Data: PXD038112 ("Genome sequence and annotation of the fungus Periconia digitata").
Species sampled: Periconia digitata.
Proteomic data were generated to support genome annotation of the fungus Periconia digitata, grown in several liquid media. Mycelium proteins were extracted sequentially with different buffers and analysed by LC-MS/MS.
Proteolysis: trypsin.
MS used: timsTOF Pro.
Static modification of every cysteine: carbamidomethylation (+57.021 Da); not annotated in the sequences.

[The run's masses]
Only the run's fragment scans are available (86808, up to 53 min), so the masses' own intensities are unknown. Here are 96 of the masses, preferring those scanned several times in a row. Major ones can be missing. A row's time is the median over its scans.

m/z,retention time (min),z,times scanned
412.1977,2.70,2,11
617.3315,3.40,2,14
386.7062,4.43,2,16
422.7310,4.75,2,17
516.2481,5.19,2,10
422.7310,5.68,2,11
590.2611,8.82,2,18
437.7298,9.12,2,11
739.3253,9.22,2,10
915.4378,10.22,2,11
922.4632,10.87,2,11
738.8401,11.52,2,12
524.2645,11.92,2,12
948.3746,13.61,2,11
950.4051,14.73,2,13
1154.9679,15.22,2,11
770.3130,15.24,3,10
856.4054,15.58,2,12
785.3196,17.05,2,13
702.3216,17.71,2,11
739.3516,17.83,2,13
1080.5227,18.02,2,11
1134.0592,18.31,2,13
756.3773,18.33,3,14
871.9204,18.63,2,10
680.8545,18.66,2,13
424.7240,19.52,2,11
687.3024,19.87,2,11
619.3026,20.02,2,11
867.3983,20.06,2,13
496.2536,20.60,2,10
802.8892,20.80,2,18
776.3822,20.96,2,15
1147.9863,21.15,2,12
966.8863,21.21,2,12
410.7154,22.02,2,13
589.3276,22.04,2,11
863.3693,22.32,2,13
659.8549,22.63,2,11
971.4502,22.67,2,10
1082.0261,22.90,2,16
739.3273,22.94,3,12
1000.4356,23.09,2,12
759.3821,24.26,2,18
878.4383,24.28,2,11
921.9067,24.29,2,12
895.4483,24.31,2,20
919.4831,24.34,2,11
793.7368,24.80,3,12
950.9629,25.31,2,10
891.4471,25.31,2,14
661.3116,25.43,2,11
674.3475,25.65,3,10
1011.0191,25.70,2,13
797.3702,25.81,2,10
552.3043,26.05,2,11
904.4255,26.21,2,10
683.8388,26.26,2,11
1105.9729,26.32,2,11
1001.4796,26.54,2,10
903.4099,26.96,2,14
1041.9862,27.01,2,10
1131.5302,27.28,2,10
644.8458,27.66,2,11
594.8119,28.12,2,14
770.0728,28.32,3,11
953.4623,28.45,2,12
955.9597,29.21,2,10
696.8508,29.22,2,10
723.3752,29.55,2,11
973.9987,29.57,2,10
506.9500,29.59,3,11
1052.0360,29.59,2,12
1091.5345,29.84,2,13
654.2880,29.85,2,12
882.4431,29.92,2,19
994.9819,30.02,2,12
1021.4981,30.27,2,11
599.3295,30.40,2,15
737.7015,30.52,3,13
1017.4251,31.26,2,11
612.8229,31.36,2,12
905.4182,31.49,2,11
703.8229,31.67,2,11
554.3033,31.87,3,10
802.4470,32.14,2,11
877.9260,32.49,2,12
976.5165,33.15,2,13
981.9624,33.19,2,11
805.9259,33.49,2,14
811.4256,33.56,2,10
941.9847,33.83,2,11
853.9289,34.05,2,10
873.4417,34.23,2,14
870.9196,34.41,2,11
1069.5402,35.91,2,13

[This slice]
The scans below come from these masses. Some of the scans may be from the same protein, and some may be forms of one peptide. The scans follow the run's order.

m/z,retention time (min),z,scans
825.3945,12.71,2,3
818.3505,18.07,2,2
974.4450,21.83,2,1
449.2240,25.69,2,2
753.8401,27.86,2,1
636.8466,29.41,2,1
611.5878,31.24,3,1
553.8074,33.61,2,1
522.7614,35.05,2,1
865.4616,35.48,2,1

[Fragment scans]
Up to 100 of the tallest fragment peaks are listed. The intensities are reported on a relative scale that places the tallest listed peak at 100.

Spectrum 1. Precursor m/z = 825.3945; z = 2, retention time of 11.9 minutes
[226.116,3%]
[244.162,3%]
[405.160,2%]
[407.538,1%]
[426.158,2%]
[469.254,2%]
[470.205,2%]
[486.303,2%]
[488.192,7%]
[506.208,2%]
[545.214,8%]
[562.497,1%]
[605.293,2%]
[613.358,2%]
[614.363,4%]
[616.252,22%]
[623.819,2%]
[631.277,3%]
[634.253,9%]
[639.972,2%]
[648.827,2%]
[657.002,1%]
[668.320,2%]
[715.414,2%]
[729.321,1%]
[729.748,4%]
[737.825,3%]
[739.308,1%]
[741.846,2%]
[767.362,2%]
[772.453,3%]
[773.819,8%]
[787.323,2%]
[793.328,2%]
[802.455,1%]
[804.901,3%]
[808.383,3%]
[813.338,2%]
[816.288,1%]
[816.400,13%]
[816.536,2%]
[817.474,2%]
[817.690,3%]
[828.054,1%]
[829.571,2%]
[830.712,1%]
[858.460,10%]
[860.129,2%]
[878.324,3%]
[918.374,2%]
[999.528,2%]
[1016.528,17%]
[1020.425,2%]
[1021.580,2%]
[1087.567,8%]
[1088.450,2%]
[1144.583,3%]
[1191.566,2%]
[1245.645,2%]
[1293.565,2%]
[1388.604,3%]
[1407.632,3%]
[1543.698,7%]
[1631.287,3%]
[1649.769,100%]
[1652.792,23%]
Best match: STESTGAGTGSTGAGAIPK (0.90)
Source protein: Uncharacterized protein (PDIGIT_LOCUS2936, A0A9W4U7N0)
Marked peaks: 244.16 = y2; 405.16 = b4; 488.19 = b5-H2O; 506.21 = b5; 545.21 = b6-H2O; 613.36 = y7; 616.25 = b7-H2O; 634.25 = b7; 816.40 = precursor-H2O++; 858.46 = y10; 918.37 = b11-H2O; 999.53 = y12-NH3; 1016.53 = y12; 1087.57 = y13; 1144.58 = y14; 1245.65 = y15; 1293.57 = b16; 1388.60 = b17-H2O

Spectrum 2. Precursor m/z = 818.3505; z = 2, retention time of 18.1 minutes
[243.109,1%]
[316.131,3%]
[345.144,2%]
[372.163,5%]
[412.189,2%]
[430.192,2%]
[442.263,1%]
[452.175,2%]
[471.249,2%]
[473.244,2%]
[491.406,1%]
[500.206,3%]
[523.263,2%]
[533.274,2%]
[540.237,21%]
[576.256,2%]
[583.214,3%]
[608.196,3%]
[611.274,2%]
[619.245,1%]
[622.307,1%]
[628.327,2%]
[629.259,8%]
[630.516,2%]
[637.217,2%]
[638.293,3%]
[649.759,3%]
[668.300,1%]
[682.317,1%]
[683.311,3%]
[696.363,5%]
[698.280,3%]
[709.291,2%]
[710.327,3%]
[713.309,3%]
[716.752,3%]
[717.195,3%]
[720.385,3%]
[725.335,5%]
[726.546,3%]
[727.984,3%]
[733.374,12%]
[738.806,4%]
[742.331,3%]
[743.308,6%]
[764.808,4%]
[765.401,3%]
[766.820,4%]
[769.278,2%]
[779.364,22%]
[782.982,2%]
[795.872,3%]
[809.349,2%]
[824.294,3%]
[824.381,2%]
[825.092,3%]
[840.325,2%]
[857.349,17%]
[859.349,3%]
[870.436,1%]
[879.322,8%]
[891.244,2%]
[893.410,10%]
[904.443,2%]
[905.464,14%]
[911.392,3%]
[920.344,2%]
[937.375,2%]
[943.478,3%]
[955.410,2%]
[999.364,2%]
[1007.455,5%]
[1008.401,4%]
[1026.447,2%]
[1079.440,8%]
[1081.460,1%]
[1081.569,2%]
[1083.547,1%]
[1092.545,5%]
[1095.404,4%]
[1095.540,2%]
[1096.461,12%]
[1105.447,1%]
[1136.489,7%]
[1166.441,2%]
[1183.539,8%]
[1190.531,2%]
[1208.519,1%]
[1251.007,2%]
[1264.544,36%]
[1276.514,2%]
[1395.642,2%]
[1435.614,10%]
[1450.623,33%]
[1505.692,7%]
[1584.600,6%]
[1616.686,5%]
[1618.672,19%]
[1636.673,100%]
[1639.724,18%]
Best match: NAWGAENNPAASDYR (0.99)
Source protein: Aromatic amino acid beta-eliminating lyase/threonine aldolase domain-containing protein (PDIGIT_LOCUS5183, A0A9W4XHI6)
Marked peaks: 372.16 = b3; 540.24 = y4; 611.27 = y5; 629.26 = b6; 682.32 = y6; 743.31 = b7; 779.36 = y7; 809.35 = precursor-H2O++; 840.33 = b8-NH3; 857.35 = b8; 893.41 = y8; 937.38 = b9-NH3; 1007.46 = y9; 1008.40 = b10-NH3; 1079.44 = b11-NH3; 1096.46 = b11; 1136.49 = y10; 1264.54 = y12; 1450.62 = y13

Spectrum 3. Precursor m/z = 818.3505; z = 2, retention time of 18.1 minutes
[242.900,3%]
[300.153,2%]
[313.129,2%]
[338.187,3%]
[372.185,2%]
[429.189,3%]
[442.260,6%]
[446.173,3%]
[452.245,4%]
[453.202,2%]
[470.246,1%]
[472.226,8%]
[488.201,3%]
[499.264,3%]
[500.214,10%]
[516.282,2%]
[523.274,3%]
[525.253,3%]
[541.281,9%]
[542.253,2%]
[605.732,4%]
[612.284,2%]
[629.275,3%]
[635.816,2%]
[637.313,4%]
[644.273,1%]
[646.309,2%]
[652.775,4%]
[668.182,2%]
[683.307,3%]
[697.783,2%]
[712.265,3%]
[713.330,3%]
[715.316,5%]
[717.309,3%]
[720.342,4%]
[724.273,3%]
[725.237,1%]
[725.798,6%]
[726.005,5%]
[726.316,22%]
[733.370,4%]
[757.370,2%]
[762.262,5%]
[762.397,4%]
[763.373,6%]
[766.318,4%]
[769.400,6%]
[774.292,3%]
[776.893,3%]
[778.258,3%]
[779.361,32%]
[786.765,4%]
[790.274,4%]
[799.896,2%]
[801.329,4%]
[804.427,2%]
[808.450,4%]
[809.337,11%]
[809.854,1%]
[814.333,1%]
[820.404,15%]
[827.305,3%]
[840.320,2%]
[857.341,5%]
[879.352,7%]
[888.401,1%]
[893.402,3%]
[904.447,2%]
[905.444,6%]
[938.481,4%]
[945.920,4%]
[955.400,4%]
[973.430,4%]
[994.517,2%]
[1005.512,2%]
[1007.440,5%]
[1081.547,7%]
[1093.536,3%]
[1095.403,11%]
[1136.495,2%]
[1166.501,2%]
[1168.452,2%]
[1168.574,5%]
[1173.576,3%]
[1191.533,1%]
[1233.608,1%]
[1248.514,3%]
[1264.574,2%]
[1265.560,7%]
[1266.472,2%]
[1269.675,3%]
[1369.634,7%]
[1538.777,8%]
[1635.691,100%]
Same precursor as scan 2 and at about the same time. The peaks in common include that scan's b8, y7, y8, y9 and y10.
Best match: NAWGAENNPAASDYR (0.85)
Source protein: Aromatic amino acid beta-eliminating lyase/threonine aldolase domain-containing protein (PDIGIT_LOCUS5183, A0A9W4XHI6)
Marked peaks: 338.19 = y2; 429.19 = b4; 453.20 = y3; 472.23 = a5; 500.21 = b5; 629.28 = b6; 717.31 = y13-NH3++; 779.36 = y7; 809.34 = precursor-H2O++; 809.85 = precursor-NH3++; 840.32 = b8-NH3; 857.34 = b8; 893.40 = y8; 1007.44 = y9; 1136.50 = y10; 1166.50 = b12-NH3; 1264.57 = y12

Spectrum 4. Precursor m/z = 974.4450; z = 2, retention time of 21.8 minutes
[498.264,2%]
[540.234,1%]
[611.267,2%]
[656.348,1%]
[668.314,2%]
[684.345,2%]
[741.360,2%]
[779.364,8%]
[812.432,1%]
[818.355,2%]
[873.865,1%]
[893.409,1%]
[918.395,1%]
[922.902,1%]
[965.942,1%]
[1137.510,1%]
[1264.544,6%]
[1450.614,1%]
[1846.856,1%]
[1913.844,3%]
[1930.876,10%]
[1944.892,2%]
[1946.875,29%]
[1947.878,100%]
Against scan 2, this peptide measures about 312.19 Da heavier. The peaks in common include that scan's y4, y5, y7, y8, y12 and y13. Moved by the same mass: that scan's b3 to 684.35 (b6 here).
Best match: LAQNAWGAENNPAASDYR (0.90)
Source protein: Aromatic amino acid beta-eliminating lyase/threonine aldolase domain-containing protein (PDIGIT_LOCUS5183, A0A9W4XHI6)
Marked peaks: 498.26 = b5; 540.23 = y4; 611.27 = y5; 656.35 = a6; 684.35 = b6; 741.36 = b7; 779.36 = y7; 818.36 = y15++; 873.87 = y16-NH3++; 893.41 = y8; 965.94 = precursor-NH3++; 1264.54 = y12; 1450.61 = y13; 1947.88 = precursor

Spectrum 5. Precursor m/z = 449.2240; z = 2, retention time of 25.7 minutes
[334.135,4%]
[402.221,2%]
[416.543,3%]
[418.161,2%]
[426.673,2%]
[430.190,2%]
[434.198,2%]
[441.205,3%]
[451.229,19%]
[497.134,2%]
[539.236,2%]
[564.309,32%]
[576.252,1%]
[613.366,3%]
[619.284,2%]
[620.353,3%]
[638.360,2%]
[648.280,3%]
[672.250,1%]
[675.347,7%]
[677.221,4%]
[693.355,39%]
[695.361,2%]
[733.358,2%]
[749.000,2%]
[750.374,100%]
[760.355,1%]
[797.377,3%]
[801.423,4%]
Best match: FGEIFER (0.99)
Source protein: Aromatic amino acid beta-eliminating lyase/threonine aldolase domain-containing protein (PDIGIT_LOCUS8529, A0A9W4UIS4)
Marked peaks: 334.14 = b3; 434.20 = y3-NH3; 451.23 = y3; 564.31 = y4; 675.35 = y5-H2O; 693.36 = y5; 733.36 = y6-NH3; 750.37 = y6

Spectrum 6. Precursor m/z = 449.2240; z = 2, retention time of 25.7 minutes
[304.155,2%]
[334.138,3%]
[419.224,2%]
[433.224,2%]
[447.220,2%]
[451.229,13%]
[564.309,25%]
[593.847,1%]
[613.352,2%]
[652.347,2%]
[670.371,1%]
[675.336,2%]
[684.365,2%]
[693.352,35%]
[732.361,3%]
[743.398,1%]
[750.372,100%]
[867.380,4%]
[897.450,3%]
Same precursor as scan 5 and at about the same time. Recurring here: that scan's b3, y3, y4, y5 and y6.
Best match: FGEIFER (0.99)
Source protein: Aromatic amino acid beta-eliminating lyase/threonine aldolase domain-containing protein (PDIGIT_LOCUS8529, A0A9W4UIS4)
Marked peaks: 334.14 = b3; 419.22 = a4; 447.22 = b4; 451.23 = y3; 564.31 = y4; 675.34 = y5-H2O; 693.35 = y5; 732.36 = y6-H2O; 750.37 = y6

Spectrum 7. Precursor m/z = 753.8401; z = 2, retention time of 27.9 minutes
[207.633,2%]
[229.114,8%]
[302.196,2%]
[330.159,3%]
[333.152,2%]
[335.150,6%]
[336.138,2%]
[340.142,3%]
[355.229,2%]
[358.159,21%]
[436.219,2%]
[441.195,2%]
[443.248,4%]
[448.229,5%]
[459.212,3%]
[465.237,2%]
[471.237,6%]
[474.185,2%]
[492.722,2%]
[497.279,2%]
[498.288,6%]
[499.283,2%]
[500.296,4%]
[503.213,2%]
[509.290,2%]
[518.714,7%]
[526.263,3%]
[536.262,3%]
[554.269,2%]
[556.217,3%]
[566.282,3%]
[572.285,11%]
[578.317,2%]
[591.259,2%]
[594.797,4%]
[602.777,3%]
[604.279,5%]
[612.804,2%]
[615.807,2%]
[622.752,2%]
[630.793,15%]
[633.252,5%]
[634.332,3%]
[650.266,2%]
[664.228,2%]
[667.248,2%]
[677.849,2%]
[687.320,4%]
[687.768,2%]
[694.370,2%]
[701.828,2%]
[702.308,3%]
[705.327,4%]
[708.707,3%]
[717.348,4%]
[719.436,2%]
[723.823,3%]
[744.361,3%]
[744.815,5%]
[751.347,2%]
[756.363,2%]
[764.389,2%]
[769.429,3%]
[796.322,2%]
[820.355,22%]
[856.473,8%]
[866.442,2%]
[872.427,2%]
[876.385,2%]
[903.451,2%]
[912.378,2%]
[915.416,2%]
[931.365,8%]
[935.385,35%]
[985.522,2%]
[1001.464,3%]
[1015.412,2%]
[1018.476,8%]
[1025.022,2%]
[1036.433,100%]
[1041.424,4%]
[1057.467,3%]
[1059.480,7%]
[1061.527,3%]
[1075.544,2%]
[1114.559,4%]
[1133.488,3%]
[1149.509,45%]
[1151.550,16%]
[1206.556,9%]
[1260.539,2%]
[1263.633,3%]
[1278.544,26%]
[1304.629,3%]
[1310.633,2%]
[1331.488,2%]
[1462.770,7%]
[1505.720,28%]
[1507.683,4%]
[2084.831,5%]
Best match: DLEITDDEQLCR (0.99)
Source protein: Aromatic amino acid beta-eliminating lyase/threonine aldolase domain-containing protein (PDIGIT_LOCUS8529, A0A9W4UIS4)
Marked peaks: 229.11 = b2; 330.16 = a3; 335.15 = y2; 340.14 = b3-H2O; 358.16 = b3; 443.25 = a4; 448.23 = y3; 471.24 = b4; 518.71 = y8++; 554.27 = b5-H2O; 572.29 = b5; 687.32 = b6; 705.33 = y5; 744.82 = precursor-H2O++; 820.36 = y6; 931.37 = b8; 935.39 = y7; 1036.43 = y8; 1041.42 = b9-H2O; 1149.51 = y9; 1260.54 = y10-H2O; 1278.54 = y10

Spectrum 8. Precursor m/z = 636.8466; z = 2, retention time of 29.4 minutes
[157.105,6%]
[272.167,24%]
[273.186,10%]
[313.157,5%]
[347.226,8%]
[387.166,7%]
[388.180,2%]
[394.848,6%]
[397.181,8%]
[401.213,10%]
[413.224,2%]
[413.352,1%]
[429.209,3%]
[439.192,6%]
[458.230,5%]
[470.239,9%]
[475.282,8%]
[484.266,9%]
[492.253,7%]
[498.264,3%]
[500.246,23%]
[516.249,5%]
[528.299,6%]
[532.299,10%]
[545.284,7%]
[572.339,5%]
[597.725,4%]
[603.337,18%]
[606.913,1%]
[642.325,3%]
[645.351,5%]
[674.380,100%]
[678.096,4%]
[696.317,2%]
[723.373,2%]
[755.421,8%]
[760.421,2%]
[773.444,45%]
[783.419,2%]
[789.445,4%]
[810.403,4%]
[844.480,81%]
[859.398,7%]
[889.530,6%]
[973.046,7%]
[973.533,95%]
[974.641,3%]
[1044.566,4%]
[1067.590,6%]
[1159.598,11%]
Best match: LWEAVAAGAGSLK (0.99)
Source protein: Aromatic amino acid beta-eliminating lyase/threonine aldolase domain-containing protein (PDIGIT_LOCUS5183, A0A9W4XHI6)
Marked peaks: 347.23 = y3; 401.21 = a3; 429.21 = b3; 475.28 = y5; 500.25 = b4; 532.30 = y6; 603.34 = y7; 674.38 = y8; 723.37 = b7-H2O; 773.44 = y9; 844.48 = y10; 1159.60 = y12

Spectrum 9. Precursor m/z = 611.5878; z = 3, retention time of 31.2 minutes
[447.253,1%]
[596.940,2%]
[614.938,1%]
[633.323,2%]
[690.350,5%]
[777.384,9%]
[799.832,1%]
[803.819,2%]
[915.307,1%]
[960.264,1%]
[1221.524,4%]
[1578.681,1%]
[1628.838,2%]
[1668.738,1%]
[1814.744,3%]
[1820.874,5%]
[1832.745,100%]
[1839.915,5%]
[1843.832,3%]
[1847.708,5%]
Best match: unidentified

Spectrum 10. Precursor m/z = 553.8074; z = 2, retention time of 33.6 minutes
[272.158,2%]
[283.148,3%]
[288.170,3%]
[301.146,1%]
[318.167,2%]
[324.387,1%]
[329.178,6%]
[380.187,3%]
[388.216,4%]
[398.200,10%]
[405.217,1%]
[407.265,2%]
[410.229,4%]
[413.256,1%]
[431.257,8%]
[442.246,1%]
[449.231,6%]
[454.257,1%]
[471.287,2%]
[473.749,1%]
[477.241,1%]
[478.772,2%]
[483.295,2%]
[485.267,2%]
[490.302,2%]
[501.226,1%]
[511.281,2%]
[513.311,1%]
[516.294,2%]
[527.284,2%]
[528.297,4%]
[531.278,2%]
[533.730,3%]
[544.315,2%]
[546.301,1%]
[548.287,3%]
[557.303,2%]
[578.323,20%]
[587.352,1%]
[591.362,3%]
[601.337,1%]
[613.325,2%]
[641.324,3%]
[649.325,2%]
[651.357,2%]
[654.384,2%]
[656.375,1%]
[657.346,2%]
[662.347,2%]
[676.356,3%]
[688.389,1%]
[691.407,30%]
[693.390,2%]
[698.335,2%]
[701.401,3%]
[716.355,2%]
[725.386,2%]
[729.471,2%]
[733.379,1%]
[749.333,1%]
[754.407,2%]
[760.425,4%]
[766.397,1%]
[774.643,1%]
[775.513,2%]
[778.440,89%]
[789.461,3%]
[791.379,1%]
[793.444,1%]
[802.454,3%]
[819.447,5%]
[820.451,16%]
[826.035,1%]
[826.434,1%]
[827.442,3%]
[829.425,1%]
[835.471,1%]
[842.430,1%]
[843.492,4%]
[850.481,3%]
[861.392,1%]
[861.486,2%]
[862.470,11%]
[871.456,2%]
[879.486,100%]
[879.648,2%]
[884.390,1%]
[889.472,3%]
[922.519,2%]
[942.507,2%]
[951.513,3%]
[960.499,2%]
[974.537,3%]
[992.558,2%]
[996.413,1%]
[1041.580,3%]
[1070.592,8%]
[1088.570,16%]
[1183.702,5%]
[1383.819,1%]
Best match: GGLTSLFLGNK (0.99)
Source protein: Protein HIR (PDIGIT_LOCUS945, A0A9W4U5A3)
Marked peaks: 272.16 = int. GLT; 301.15 = y3-NH3; 329.18 = b4; 398.20 = b5-H2O; 431.26 = y4; 449.23 = int. TSLF; 511.28 = b6-H2O; 516.29 = y10-H2O++; 578.32 = y5; 676.36 = b7; 691.41 = y6; 760.43 = y7-H2O; 778.44 = y7; 861.49 = y8-H2O; 862.47 = y8-NH3; 879.49 = y8; 942.51 = b10-H2O; 960.50 = b10; 992.56 = y9

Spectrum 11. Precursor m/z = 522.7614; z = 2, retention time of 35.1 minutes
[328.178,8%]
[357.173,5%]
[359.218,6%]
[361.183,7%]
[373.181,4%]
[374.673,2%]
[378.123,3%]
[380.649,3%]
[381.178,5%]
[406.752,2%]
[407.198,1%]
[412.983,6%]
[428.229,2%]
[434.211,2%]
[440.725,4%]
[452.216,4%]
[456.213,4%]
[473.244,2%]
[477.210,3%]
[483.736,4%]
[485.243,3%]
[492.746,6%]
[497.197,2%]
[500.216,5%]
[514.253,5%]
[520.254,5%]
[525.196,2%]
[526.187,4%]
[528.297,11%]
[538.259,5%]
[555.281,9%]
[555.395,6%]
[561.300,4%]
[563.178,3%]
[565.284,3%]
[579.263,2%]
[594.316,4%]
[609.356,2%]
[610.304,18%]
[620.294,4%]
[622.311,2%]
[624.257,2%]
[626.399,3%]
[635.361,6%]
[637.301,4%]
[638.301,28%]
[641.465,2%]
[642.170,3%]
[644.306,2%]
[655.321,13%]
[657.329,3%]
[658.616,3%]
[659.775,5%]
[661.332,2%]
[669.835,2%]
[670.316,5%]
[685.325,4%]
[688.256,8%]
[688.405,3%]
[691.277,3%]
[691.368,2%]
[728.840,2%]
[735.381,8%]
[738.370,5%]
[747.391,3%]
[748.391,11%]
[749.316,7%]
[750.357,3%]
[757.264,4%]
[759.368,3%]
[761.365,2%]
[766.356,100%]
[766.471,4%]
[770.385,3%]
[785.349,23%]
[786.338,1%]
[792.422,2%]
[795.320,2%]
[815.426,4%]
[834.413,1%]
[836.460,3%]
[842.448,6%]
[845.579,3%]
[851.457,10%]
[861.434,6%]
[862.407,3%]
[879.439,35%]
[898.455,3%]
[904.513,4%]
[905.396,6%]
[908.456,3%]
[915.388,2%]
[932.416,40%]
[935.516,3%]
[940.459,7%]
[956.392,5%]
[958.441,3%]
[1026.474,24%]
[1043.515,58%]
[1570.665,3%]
Best match: none found

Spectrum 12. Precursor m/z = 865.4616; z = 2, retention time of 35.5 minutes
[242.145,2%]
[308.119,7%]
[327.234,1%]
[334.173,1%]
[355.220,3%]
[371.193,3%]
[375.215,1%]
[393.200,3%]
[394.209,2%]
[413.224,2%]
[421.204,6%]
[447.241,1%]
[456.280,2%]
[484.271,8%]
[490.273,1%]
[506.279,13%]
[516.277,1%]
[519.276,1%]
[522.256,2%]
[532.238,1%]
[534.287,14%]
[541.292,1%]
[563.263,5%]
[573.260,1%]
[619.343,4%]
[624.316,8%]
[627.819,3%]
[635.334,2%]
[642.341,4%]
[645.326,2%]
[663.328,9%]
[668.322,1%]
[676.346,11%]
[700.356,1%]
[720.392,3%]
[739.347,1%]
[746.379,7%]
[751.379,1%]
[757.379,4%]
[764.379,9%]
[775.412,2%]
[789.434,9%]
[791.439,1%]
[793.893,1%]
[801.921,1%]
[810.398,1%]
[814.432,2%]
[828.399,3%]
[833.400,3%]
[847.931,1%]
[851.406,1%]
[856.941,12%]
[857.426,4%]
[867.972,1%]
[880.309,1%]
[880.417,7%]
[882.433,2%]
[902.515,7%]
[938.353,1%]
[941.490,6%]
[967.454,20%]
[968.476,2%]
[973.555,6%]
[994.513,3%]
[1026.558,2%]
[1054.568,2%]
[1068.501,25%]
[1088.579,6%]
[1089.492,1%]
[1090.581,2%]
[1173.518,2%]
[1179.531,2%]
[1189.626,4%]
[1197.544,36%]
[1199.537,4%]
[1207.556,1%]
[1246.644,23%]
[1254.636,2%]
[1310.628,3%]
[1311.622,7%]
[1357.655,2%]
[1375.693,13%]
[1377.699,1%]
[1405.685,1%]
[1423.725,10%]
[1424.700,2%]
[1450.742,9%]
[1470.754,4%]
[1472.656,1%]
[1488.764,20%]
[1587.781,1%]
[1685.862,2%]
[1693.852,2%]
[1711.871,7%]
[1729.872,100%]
Best match: AGIIEGTDALLLEESAK (0.99)
Source protein: Protein HIR (PDIGIT_LOCUS945, A0A9W4U5A3)
Marked peaks: 242.15 = b3; 456.28 = a5; 484.27 = b5; 541.29 = b6; 563.26 = y5; 642.34 = b7; 676.35 = y6; 739.35 = b8-H2O; 757.38 = b8; 789.43 = y7; 810.40 = b9-H2O; 828.40 = b9; 856.94 = precursor-NH3++; 902.52 = y8; 941.49 = b10; 973.56 = y9; 1054.57 = b11; 1088.58 = y10; 1189.63 = y11; 1246.64 = y12; 1357.66 = y13-H2O; 1375.69 = y13; 1470.75 = y14-H2O; 1488.76 = y14

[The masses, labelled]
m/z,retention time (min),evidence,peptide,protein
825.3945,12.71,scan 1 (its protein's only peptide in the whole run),STESTGAGTGSTGAGAIPK,Uncharacterized protein (A0A9W4U7N0) (rests on one peptide)
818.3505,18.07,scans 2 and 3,NAWGAENNPAASDYR,Aromatic amino acid beta-eliminating lyase/threonine aldolase domain-containing protein (A0A9W4XHI6)
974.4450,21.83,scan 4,LAQNAWGAENNPAASDYR,Aromatic amino acid beta-eliminating lyase/threonine aldolase domain-containing protein (A0A9W4XHI6)
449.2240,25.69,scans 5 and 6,FGEIFER,Aromatic amino acid beta-eliminating lyase/threonine aldolase domain-containing protein (A0A9W4UIS4)
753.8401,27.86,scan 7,DLEITDDEQLCR,Aromatic amino acid beta-eliminating lyase/threonine aldolase domain-containing protein (A0A9W4UIS4)
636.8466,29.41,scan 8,LWEAVAAGAGSLK,Aromatic amino acid beta-eliminating lyase/threonine aldolase domain-containing protein (A0A9W4XHI6)
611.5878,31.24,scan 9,unknown,-
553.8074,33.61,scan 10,GGLTSLFLGNK,Protein HIR (A0A9W4U5A3)
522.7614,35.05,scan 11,unknown,-
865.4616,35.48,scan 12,AGIIEGTDALLLEESAK,Protein HIR (A0A9W4U5A3)

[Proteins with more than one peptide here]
- Scans 2, 3, 4 and 8: 3 peptides of Aromatic amino acid beta-eliminating lyase/threonine aldolase domain-containing protein (PDIGIT_LOCUS5183, A0A9W4XHI6). These scans cover residues 26-43 and 210-222 of its 375 residues.
- Scans 5, 6 and 7: 2 peptides of Aromatic amino acid beta-eliminating lyase/threonine aldolase domain-containing protein (PDIGIT_LOCUS8529, A0A9W4UIS4). These scans cover residues 109-115 and 386-397 of its 417 residues.
- Scans 10 and 12: 2 peptides of Protein HIR (PDIGIT_LOCUS945, A0A9W4U5A3). These scans cover residues 395-411 and 541-551 of its 1033 residues.